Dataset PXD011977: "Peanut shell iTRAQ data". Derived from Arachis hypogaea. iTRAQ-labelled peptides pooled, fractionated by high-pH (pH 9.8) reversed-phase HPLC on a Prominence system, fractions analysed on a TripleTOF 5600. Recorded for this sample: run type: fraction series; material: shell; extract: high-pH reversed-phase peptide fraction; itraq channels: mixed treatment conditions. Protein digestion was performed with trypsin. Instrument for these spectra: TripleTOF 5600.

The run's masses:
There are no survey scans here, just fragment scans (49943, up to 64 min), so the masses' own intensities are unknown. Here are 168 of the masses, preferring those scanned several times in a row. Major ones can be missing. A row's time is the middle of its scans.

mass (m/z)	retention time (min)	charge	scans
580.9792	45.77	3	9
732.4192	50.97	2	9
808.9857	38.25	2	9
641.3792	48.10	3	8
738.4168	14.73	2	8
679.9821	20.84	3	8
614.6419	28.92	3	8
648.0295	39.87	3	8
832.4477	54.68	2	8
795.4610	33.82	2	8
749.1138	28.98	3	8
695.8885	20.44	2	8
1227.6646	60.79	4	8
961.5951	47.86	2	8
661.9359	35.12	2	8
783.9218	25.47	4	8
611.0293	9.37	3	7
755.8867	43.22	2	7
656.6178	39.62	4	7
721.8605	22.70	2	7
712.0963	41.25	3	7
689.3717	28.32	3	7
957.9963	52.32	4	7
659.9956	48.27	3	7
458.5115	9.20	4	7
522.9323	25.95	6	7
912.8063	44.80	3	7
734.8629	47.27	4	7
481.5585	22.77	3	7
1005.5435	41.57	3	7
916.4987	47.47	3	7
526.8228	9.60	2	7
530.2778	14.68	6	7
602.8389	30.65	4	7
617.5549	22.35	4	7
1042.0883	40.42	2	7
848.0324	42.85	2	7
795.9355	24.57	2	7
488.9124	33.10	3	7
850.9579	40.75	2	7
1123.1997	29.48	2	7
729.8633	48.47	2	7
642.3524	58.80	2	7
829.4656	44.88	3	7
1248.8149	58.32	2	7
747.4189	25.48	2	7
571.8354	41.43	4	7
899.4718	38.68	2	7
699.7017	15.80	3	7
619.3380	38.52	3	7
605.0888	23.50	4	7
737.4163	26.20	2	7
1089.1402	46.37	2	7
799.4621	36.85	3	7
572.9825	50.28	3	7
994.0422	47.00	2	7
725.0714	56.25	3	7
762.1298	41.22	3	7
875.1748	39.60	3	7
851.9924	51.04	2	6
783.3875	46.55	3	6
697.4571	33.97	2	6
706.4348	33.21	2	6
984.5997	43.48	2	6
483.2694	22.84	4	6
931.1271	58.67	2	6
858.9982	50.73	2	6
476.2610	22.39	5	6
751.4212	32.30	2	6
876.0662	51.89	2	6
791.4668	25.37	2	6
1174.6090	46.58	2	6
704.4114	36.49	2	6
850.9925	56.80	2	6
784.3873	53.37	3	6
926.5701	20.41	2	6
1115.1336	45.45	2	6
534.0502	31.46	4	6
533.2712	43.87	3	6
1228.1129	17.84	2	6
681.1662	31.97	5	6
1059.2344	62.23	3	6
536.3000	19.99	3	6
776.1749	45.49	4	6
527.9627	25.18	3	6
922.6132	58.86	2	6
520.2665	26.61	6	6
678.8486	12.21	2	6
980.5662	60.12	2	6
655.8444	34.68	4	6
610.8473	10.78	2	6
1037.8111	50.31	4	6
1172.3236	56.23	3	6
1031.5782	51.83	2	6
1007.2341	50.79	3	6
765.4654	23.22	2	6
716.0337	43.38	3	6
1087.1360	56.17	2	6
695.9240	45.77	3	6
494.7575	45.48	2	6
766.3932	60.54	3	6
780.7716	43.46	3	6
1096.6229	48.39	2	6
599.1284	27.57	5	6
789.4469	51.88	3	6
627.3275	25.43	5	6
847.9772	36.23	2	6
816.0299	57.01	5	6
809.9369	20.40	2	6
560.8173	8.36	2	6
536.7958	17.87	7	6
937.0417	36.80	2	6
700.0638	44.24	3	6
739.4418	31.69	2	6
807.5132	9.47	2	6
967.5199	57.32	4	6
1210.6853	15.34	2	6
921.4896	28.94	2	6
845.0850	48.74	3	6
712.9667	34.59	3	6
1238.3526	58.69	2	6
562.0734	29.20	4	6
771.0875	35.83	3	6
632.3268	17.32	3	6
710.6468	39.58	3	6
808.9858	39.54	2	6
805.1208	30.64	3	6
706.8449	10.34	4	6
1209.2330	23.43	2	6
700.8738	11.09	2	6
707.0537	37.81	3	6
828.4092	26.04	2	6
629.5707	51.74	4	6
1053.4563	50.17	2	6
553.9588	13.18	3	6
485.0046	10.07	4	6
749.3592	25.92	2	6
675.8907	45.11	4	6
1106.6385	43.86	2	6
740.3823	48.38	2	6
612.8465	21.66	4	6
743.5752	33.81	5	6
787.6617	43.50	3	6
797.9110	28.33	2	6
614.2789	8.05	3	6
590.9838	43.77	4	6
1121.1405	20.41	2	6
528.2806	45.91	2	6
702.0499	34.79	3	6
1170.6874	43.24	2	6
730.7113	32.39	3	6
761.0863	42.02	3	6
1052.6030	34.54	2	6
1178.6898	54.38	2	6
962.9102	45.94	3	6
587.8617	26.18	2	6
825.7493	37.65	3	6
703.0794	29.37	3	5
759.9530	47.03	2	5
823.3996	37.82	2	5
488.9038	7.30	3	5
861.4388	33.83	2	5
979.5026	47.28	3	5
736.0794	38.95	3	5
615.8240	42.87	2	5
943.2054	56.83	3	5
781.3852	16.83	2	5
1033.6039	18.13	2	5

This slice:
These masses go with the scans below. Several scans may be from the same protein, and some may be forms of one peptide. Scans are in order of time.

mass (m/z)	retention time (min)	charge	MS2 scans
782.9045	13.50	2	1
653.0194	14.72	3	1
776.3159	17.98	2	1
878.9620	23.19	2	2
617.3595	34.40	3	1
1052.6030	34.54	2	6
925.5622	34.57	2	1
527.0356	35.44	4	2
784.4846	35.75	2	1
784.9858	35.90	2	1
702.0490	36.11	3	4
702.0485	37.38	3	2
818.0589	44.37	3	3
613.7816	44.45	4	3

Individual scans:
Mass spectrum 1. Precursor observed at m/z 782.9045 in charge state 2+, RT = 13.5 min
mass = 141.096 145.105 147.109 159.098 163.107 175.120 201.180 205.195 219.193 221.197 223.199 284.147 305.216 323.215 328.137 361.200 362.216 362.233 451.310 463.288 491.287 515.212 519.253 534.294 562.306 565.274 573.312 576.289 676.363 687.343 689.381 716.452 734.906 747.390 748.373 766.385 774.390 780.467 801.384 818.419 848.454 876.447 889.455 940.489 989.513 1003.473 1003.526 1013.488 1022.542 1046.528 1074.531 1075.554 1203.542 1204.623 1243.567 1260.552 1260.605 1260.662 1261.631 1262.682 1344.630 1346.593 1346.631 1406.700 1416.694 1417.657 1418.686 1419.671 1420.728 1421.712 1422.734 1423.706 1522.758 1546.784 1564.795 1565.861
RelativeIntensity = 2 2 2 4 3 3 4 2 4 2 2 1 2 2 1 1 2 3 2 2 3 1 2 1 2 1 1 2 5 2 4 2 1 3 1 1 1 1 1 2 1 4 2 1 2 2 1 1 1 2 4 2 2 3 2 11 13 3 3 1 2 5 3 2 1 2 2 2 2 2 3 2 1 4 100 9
Sequence: [iTRAQ8plex]-GEANAEIGGTWR
Confidence in the match: confident, 99%
Not ruled out: -
Marked peaks: 175.120 y1; 361.200 y2; 362.233 b1; 463.288 a2; 562.306 b3; 576.289 y5; 676.363 b4; 689.381 y6; 747.390 b5; 774.390 parent-NH3 2+; 801.384 y7-NH3; 818.419 y7; 876.447 b6; 889.455 y8; 989.513 b7; 1046.528 b8; 1074.531 y10; 1204.623 b10

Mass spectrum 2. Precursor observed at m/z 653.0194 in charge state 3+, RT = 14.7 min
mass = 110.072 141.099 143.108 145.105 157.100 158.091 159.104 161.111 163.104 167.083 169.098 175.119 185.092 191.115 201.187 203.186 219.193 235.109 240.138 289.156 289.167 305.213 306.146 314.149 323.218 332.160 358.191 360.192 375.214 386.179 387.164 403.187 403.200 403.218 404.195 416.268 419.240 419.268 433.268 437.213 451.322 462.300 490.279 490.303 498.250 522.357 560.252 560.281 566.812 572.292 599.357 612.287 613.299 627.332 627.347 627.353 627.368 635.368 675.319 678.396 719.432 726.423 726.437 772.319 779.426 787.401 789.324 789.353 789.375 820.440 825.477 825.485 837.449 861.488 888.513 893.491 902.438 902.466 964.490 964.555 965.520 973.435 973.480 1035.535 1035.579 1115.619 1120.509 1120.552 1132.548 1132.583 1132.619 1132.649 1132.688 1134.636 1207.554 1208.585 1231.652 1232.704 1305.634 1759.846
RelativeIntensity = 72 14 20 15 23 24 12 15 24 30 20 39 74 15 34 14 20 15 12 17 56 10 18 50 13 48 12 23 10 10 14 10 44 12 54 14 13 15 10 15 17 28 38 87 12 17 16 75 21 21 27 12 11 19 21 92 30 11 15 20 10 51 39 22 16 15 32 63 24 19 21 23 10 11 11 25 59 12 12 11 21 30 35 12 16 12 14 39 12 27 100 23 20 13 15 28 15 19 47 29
Sequence: [iTRAQ8plex]-NAHVVPAANTYVQIR
Confidence in the match: confident, 99%
Not ruled out: -
Marked peaks: 110.072 immonium H; 158.091 y1-NH3; 175.119 y1; 305.213 intact tag; 416.268 y3; 462.300 a2; 566.812 y10 2+; 599.357 a3; 627.353 b3; 678.396 y5; 726.423 b4; 825.485 b5; 893.491 y7; 1132.619 y10

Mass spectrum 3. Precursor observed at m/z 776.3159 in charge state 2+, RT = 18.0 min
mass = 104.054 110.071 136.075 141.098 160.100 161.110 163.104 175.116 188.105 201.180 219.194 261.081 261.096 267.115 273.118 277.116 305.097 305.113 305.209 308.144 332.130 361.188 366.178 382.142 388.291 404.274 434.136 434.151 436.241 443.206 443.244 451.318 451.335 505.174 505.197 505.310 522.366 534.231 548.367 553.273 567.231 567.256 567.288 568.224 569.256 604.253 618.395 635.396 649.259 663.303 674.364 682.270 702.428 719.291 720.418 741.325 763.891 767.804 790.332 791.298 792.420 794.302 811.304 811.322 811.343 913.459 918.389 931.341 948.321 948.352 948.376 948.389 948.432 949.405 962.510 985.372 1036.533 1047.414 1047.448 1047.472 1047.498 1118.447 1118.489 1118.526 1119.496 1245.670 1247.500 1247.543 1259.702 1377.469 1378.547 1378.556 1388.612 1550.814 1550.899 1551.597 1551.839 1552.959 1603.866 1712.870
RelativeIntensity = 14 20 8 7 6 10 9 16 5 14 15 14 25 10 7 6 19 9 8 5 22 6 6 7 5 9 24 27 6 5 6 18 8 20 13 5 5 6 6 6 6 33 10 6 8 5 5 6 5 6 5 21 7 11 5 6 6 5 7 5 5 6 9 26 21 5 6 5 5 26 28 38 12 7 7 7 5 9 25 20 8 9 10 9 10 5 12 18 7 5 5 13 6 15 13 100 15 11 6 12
Sequence: [Acetyl]-MMEAVHEDGGYDR
Confidence in the match: confident, 99%
Not ruled out: -
Marked peaks: 104.054 immonium M; 110.071 immonium H; 136.075 immonium Y; 175.116 y1; 273.118 y2-NH3; 305.097 b2; 366.178 int(VHE); 434.136 b3; 505.174 b4; 567.256 y5; 604.253 b5; 682.270 y6; 767.804 parent-NH3 2+; 794.302 y7-NH3; 811.322 y7; 931.341 y8-NH3; 948.376 y8; 985.372 b8; 1047.448 y9; 1118.489 y10; 1119.496 y10 iso1; 1247.543 y11; 1378.556 y12

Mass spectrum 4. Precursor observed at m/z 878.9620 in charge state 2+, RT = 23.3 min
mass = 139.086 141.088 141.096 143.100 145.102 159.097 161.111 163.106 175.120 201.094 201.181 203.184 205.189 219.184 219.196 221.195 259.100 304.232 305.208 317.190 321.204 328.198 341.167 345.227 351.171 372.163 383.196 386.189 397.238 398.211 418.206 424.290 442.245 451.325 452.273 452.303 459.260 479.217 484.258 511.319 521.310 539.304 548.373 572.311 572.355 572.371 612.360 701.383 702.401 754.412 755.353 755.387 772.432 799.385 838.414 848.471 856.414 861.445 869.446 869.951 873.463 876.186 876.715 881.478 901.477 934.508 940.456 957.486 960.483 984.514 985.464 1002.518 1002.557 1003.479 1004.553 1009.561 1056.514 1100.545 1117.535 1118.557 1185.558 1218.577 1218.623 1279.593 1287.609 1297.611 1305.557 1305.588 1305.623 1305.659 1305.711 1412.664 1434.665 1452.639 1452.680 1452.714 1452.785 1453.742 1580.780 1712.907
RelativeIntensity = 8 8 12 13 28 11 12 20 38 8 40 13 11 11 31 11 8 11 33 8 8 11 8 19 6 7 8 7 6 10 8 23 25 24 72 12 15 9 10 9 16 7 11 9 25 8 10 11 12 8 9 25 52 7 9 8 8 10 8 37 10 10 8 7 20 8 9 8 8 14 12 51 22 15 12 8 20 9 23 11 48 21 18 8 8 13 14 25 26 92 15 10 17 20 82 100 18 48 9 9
Sequence: [iTRAQ8plex]-FSTDTEAELNAVR
Confidence in the match: confident, 99%
Not ruled out: -
Marked peaks: 175.120 y1; 328.198 y3-NH3; 345.227 y3; 424.290 a1; 442.245 y4-NH3; 452.273 b1; 459.260 y4; 511.319 a2; 521.310 b2-H2O; 539.304 b2; 572.355 y5; 612.360 a3; 701.383 y6; 754.412 y7-H2O; 755.387 b4; 772.432 y7; 838.414 b5-H2O; 869.951 parent-H2O 2+; 901.477 y8; 957.486 a6; 984.514 y9-H2O; 985.464 b6; 1002.518 y9; 1056.514 b7; 1117.535 y10; 1185.558 b8; 1218.577 y11; 1287.609 y12-H2O; 1305.623 y12; 1412.664 b10

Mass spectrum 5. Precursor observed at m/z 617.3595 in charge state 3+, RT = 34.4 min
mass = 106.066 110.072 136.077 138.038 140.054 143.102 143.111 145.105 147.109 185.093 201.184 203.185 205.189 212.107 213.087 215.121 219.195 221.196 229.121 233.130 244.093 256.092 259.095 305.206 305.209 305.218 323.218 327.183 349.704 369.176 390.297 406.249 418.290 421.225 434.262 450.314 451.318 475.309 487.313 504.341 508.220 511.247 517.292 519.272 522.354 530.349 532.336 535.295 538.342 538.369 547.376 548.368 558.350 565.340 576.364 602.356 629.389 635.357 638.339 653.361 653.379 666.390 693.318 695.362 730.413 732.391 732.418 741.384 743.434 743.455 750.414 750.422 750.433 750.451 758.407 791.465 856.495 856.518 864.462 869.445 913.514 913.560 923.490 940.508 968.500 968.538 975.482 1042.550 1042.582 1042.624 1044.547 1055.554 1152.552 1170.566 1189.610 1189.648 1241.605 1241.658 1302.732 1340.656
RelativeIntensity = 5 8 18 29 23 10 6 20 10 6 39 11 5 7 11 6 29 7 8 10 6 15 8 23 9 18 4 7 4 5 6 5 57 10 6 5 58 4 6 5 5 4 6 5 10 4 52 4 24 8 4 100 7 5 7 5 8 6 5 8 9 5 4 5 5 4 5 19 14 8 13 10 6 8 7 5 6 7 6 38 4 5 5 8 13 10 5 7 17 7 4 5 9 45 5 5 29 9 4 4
Sequence: [iTRAQ8plex]-INPNIGEFLPK[iTRAQ8plex]
Confidence in the match: confident, 99%
Not ruled out: -
Marked peaks: 305.209 intact tag; 390.297 a1; 418.290 b1; 451.318 y1; 504.341 a2; 511.247 int(PNIGE); 532.336 b2; 548.368 y2; 602.356 y8-H2O 2+; 629.389 b3; 743.434 b4; 856.518 b5; 1042.582 b7; 1189.648 b8; 1302.732 b9

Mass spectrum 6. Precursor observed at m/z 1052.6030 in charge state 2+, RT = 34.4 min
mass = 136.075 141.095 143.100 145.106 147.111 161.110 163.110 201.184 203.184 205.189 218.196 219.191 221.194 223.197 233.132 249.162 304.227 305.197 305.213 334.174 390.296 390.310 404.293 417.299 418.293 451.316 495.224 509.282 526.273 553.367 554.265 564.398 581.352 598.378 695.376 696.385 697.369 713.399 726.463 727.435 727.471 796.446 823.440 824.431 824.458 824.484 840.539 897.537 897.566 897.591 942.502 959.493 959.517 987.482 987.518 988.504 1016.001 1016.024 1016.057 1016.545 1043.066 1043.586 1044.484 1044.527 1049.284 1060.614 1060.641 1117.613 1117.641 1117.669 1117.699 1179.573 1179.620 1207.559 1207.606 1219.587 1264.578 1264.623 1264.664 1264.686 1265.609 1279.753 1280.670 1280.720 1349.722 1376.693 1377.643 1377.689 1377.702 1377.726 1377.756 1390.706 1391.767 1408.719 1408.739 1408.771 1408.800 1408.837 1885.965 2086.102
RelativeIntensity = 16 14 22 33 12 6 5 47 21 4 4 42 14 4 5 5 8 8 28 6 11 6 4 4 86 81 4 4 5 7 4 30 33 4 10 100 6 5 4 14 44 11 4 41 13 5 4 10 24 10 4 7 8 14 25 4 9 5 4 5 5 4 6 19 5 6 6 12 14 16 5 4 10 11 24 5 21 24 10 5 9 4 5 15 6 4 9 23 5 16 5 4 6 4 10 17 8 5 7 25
Sequence: [iTRAQ8plex]-LYDQYGYGIYIK[iTRAQ8plex]
Confidence in the match: confident, 99%
Not ruled out: -
Marked peaks: 136.075 immonium Y; 305.213 intact tag; 334.174 int(YGI); 390.296 a1; 418.293 b1; 451.316 y1; 553.367 a2; 564.398 y2; 581.352 b2; 696.385 b3; 727.471 y3; 796.446 a4; 824.458 b4; 840.539 y4; 897.566 y5; 959.517 a5; 987.518 b5; 1043.586 parent-H2O 2+; 1044.527 b6; 1060.641 y6; 1117.669 y7; 1207.606 b7; 1264.623 b8; 1280.720 y8; 1377.702 b9; 1391.767 y9-NH3; 1408.771 y9

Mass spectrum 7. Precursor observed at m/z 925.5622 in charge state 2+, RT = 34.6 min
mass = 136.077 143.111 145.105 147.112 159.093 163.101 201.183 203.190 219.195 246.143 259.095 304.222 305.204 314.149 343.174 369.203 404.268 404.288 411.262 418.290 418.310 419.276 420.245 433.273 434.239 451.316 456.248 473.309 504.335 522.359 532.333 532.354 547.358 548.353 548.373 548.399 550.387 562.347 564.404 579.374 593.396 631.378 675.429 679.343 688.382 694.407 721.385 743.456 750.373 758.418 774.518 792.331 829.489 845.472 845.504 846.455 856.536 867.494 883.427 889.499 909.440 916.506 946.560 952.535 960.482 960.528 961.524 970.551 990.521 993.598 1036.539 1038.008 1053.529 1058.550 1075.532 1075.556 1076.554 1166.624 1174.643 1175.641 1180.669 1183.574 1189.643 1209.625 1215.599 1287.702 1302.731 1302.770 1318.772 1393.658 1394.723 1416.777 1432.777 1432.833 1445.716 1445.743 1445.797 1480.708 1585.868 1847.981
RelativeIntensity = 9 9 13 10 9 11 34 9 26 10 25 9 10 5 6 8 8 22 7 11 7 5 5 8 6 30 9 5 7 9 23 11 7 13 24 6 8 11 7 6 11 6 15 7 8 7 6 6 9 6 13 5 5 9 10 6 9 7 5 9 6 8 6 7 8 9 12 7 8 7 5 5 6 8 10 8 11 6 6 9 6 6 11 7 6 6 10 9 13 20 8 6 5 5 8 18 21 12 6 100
Same neutral mass as scan 5, in a different charge state and at about the same time. Shared peaks include that scan's b1, b2, b5, b8, b9, y1 and y2.
Sequence: [iTRAQ8plex]-INPNIGEFLPK[iTRAQ8plex]
Confidence in the match: fairly confident, 90%
Not ruled out: -
Marked peaks: 418.290 b1; 451.316 y1; 504.335 a2; 532.333 b2; 548.373 y2; 856.536 b5; 1189.643 b8; 1302.731 b9; 1318.772 y9; 1432.833 y10

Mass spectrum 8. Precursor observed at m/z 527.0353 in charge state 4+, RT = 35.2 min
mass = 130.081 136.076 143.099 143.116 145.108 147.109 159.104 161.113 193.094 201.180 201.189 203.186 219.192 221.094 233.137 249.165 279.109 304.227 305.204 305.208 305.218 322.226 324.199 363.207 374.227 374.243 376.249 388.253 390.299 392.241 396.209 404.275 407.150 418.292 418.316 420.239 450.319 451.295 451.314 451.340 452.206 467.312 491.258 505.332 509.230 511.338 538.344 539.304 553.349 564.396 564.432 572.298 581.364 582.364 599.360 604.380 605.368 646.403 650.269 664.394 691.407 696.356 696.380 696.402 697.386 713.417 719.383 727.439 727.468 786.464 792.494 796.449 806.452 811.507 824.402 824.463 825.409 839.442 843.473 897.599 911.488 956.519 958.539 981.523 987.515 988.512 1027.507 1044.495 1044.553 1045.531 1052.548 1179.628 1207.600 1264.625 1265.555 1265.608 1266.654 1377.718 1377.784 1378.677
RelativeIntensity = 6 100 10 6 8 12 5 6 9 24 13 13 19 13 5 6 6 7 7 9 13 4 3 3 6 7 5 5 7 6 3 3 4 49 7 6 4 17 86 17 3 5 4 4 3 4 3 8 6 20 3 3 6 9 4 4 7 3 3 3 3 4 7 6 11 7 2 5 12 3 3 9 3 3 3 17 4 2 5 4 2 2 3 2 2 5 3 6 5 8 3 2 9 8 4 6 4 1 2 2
Sequence: [iTRAQ8plex]-LYDQYGYGIYIK[iTRAQ8plex] with an M+1 precursor
Confidence in the match: leaning, 65%
Not ruled out: [iTRAQ8plex]-LYDQ[Deamidated]YGYGIYIK[iTRAQ8plex] - doubtful, 20%
Marked peaks under the best match: 136.076 immonium Y; 390.299 a1; 418.292 b1; 451.314 y1; 564.396 y2; 581.364 b2; 582.364 b2 iso1; 696.380 b3; 697.386 b3 iso1; 727.468 y3; 987.515 b5; 988.512 b5 iso1; 1027.507 b6-NH3; 1207.600 b7; 1264.625 b8; 1377.718 b9

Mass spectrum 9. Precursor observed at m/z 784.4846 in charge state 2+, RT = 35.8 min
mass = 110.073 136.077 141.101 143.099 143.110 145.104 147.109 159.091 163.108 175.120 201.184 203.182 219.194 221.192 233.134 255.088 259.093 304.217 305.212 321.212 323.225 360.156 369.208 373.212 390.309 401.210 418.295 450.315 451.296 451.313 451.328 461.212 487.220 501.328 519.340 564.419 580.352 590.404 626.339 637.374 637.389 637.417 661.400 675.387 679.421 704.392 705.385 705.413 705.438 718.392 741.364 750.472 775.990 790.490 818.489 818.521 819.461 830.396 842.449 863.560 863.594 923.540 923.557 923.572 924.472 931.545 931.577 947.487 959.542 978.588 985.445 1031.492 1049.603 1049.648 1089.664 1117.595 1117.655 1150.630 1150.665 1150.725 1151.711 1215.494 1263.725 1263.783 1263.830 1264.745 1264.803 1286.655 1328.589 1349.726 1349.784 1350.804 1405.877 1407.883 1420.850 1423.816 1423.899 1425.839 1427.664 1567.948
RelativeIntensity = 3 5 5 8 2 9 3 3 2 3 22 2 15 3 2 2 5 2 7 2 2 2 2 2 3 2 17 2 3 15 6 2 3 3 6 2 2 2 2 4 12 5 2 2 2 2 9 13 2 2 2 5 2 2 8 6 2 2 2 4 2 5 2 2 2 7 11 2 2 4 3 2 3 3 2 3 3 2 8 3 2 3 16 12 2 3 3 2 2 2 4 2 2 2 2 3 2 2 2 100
Sequence: [iTRAQ8plex]-LTADLIWK[iTRAQ8plex]
Confidence in the match: confident, 99%
Not ruled out: -
Marked peaks: 159.091 immonium W; 305.212 intact tag; 390.309 a1; 418.295 b1; 451.313 y1; 501.328 b2-H2O; 519.340 b2; 637.389 y2; 705.413 b4; 750.472 y3; 790.490 a5; 818.489 b5; 863.560 y4; 931.577 b6; 978.588 y5; 1049.648 y6; 1117.655 b7; 1150.665 y7

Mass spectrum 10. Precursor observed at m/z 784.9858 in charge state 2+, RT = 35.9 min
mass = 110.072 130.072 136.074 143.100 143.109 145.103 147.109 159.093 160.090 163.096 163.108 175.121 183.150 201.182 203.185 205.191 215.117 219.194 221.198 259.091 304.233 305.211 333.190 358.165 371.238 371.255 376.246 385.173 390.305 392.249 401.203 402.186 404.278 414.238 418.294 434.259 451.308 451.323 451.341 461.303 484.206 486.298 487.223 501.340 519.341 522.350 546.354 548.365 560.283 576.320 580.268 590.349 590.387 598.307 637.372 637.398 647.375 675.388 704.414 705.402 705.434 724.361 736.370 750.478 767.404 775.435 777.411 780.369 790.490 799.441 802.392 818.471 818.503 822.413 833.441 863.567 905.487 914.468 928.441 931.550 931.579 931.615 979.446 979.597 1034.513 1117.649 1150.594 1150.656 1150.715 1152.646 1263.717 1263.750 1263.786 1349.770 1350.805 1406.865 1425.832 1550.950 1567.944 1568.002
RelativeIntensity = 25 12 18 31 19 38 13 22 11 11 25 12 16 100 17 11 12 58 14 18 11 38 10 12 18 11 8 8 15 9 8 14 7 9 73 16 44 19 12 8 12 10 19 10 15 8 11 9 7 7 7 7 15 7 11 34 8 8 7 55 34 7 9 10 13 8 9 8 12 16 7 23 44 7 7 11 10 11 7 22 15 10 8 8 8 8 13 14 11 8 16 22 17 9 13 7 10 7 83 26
Sequence: [iTRAQ8plex]-LTADLIWK[iTRAQ8plex] with an M+1 precursor
Confidence in the match: confident, 99%
Not ruled out: -
Marked peaks: 159.093 immonium W; 305.211 intact tag; 390.305 a1; 401.203 int(TADL); 418.294 b1; 451.323 y1; 501.340 b2-H2O; 519.341 b2; 590.387 b3; 637.398 y2; 705.402 b4; 750.478 y3; 790.490 a5; 818.503 b5; 863.567 y4; 931.579 b6; 1117.649 b7; 1150.656 y7

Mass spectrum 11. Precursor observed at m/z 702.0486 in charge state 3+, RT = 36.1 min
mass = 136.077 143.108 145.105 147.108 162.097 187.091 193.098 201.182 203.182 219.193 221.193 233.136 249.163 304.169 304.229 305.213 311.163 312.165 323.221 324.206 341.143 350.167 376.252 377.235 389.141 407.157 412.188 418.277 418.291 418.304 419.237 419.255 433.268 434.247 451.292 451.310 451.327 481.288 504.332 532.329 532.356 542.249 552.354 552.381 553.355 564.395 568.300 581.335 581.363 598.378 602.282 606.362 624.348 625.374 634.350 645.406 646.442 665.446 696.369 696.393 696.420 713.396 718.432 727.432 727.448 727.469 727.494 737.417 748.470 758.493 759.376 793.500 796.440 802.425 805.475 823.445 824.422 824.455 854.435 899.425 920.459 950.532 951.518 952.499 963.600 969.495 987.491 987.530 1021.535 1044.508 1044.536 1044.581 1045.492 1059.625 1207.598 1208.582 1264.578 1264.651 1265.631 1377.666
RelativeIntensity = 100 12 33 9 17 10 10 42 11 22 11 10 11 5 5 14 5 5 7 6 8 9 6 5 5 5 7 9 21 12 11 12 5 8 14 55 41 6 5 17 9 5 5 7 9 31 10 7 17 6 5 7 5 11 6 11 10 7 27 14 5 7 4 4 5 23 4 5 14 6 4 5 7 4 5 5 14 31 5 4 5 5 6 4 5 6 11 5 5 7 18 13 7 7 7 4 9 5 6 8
The same neutral mass as scan 6, at another charge, but 2 min later. Recurring here: that scan's b2, b3, b4, b6, b7, y1, y2 and y3.
Sequence: [iTRAQ8plex]-LYDQYGYGIYIK[iTRAQ8plex]
Confidence in the match: confident, 99%
Not ruled out: -
Marked peaks: 136.077 immonium Y; 305.213 intact tag; 407.157 int(YDQ); 418.291 b1; 451.310 y1; 553.355 a2; 564.395 y2; 581.363 b2; 696.369 y9-NH3 2+; 696.393 b3; 727.469 y3; 824.455 b4; 969.495 b5-H2O; 987.491 b5; 1044.536 b6; 1207.598 b7

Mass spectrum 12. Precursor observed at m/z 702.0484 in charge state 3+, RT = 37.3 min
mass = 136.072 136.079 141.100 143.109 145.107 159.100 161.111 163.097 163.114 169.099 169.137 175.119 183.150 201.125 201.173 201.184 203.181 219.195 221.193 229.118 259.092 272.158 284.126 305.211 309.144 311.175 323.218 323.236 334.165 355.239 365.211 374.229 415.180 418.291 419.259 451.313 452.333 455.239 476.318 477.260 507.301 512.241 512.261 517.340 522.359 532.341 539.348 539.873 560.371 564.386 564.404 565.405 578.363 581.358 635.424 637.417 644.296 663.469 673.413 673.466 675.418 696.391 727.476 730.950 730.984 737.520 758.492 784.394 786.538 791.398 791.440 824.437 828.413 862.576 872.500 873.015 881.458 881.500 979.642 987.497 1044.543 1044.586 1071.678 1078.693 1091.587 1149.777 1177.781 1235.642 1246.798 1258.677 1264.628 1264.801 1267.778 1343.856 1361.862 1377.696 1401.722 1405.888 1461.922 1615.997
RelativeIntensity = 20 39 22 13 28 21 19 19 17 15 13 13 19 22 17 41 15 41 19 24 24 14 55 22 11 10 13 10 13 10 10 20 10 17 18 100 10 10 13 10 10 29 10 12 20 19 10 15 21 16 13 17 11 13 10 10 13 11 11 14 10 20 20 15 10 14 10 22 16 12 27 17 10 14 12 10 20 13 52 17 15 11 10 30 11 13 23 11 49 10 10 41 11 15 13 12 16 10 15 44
Same precursor as scan 11. The peaks in common include that scan's b2, b3, b4, b5, b6, y1, y2 and y3.
Sequence: [iTRAQ8plex]-LYDQYGYGIYIK[iTRAQ8plex]
Confidence in the match: fairly confident, 90%
Not ruled out: -
Marked peaks: 305.211 intact tag; 418.291 b1; 451.313 y1; 564.404 y2; 581.358 b2; 696.391 b3; 727.476 y3; 824.437 b4; 987.497 b5; 1044.543 b6; 1264.628 b8; 1377.696 b9

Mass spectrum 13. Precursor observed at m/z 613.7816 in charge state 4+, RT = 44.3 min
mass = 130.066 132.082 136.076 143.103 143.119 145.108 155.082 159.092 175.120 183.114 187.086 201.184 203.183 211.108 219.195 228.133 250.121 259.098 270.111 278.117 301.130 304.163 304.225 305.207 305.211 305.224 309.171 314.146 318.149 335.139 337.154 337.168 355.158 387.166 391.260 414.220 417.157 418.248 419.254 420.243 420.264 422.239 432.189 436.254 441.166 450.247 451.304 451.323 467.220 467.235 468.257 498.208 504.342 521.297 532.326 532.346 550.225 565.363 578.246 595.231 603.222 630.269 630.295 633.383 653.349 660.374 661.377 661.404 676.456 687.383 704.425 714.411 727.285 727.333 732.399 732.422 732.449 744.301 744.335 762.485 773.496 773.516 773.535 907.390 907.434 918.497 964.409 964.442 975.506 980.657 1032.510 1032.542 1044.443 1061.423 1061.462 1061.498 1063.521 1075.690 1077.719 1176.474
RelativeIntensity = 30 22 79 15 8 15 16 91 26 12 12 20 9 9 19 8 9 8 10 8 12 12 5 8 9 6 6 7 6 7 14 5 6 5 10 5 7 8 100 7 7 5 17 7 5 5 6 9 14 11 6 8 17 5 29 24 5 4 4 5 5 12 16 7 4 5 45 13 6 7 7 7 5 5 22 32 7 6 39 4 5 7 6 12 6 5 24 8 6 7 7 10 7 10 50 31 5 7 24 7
Sequence: [iTRAQ8plex]-NLEAWGGLMDPGYNYYER
Confidence in the match: confident, 99%
Not ruled out: -
Marked peaks: 136.076 immonium Y; 155.082 int(PG); 159.092 immonium W; 175.120 y1; 228.133 int(GGL); 301.130 int(WGG); 304.163 y2; 305.211 intact tag; 387.166 int(EAW); 391.260 a1; 419.254 b1; 432.189 int(PGYN); 467.220 y3; 504.342 a2; 532.346 b2; 630.295 y4; 633.383 a3; 661.377 b3; 704.425 a4; 714.411 b4-H2O; 732.422 b4; 744.335 y5; 907.390 y6; 918.497 b5; 964.409 y7; 975.506 b6; 1032.542 b7; 1044.443 y8-NH3; 1061.462 y8; 1176.474 y9

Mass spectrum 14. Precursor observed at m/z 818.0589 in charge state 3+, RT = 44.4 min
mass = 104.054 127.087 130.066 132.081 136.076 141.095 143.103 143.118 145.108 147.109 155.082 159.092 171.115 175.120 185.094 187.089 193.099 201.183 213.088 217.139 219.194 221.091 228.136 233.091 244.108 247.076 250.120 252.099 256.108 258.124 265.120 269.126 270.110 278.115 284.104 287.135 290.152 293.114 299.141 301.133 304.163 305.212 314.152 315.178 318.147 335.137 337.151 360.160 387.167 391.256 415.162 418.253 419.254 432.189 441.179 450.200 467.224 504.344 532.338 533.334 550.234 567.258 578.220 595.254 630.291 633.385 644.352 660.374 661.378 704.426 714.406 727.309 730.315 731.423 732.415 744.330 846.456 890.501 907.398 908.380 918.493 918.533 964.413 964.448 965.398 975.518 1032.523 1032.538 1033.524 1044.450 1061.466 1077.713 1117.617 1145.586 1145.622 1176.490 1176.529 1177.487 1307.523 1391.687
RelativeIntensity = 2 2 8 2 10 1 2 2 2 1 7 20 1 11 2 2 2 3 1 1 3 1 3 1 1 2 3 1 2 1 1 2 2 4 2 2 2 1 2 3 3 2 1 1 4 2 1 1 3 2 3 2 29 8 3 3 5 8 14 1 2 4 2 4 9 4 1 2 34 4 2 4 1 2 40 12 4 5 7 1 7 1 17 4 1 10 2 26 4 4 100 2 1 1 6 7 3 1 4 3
The same neutral mass as scan 13, in a different charge state and at about the same time. Recurring here: that scan's y2, y3, y4, y5, y6, y7, y8 and y9.
Sequence: [iTRAQ8plex]-NLEAWGGLMDPGYNYYER
Confidence in the match: confident, 99%
Not ruled out: -
Marked peaks: 104.054 immonium M; 127.087 int(PG-CO); 136.076 immonium Y; 155.082 int(PG); 159.092 immonium W; 175.120 y1; 185.094 int(DP-CO); 213.088 int(DP); 221.091 int(GY); 228.136 int(GGL); 244.108 int(WG); 247.076 int(MD); 250.120 int(YN-CO); 258.124 int(AW); 265.120 int(YE-CO); 270.110 int(DPG); 278.115 int(YN); 287.135 y2-NH3; 293.114 int(YE); 304.163 y2; 305.212 intact tag; 335.137 int(GYN); 360.160 int(LMD); 387.167 int(EAW); 391.256 a1; 419.254 b1; 432.189 int(PGYN); 441.179 int(YNY); 450.200 y3-NH3; 467.224 y3; 504.344 a2; 532.338 b2; 595.254 int(PGYNY); 630.291 y4; 633.385 a3; 644.352 b3-NH3; 661.378 b3; 704.426 a4; 714.406 b4-H2O; 727.309 y5-NH3; 730.315 y12-H2O 2+; 732.415 b4; 744.330 y5; 890.501 a5; 907.398 y6; 918.493 b5; 964.413 y7; 975.518 b6; 1032.538 b7; 1044.450 y8-NH3; 1061.466 y8; 1145.622 b8; 1176.490 y9; 1177.487 y9 iso1; 1307.523 y10; 1391.687 b10

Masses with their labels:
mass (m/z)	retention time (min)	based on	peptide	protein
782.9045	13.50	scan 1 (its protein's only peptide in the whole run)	[iTRAQ8plex]-GEANAEIGGTWR	D-aminoacyl-tRNA deacylase (A0A445ALY0) (rests on one peptide)
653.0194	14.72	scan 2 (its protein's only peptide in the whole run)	[iTRAQ8plex]-NAHVVPAANTYVQIR	Protein DETOXIFICATION (A0A445A8F9) (rests on one peptide)
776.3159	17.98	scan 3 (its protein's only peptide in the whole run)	[Acetyl]-MMEAVHEDGGYDR	Fe2OG dioxygenase domain-containing protein (A0A445CZM3) (rests on one peptide)
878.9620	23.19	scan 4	[iTRAQ8plex]-FSTDTEAELNAVR	a variant or close relative of Formate--tetrahydrofolate ligase (A0A445BDW2)
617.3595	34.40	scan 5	[iTRAQ8plex]-INPNIGEFLPK[iTRAQ8plex]	U2A'/phosphoprotein 32 family A C-terminal domain-containing protein (A0A445DG83)
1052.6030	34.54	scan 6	[iTRAQ8plex]-LYDQYGYGIYIK[iTRAQ8plex]	PLAT domain-containing protein (A0A445B8Z9)
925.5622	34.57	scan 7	[iTRAQ8plex]-INPNIGEFLPK[iTRAQ8plex]	U2A'/phosphoprotein 32 family A C-terminal domain-containing protein (A0A445DG83)
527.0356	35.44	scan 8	[iTRAQ8plex]-LYDQYGYGIYIK[iTRAQ8plex] with an M+1 precursor (uncertain)	PLAT domain-containing protein (A0A445B8Z9)
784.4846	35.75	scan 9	[iTRAQ8plex]-LTADLIWK[iTRAQ8plex]	U2A'/phosphoprotein 32 family A C-terminal domain-containing protein (A0A445DG83)
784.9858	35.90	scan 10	[iTRAQ8plex]-LTADLIWK[iTRAQ8plex] with an M+1 precursor	U2A'/phosphoprotein 32 family A C-terminal domain-containing protein (A0A445DG83)
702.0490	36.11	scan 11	[iTRAQ8plex]-LYDQYGYGIYIK[iTRAQ8plex]	PLAT domain-containing protein (A0A445B8Z9)
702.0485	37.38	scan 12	[iTRAQ8plex]-LYDQYGYGIYIK[iTRAQ8plex]	PLAT domain-containing protein (A0A445B8Z9)
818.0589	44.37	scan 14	[iTRAQ8plex]-NLEAWGGLMDPGYNYYER	PLAT domain-containing protein (A0A445B8Z9)
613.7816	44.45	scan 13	[iTRAQ8plex]-NLEAWGGLMDPGYNYYER	PLAT domain-containing protein (A0A445B8Z9)

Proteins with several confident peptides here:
- Scans 5, 7, 9 and 10: 2 peptides of U2A'/phosphoprotein 32 family A C-terminal domain-containing protein (Ahy_A04g019610, A0A445DG83). These scans cover residues 4-11 and 79-89 of its 287 residues.
- Scans 6, 8, 11, 12, 13 and 14: 2 peptides of PLAT domain-containing protein (Ahy_A10g050261, A0A445B8Z9). These scans cover residues 66-95 of its 204 residues.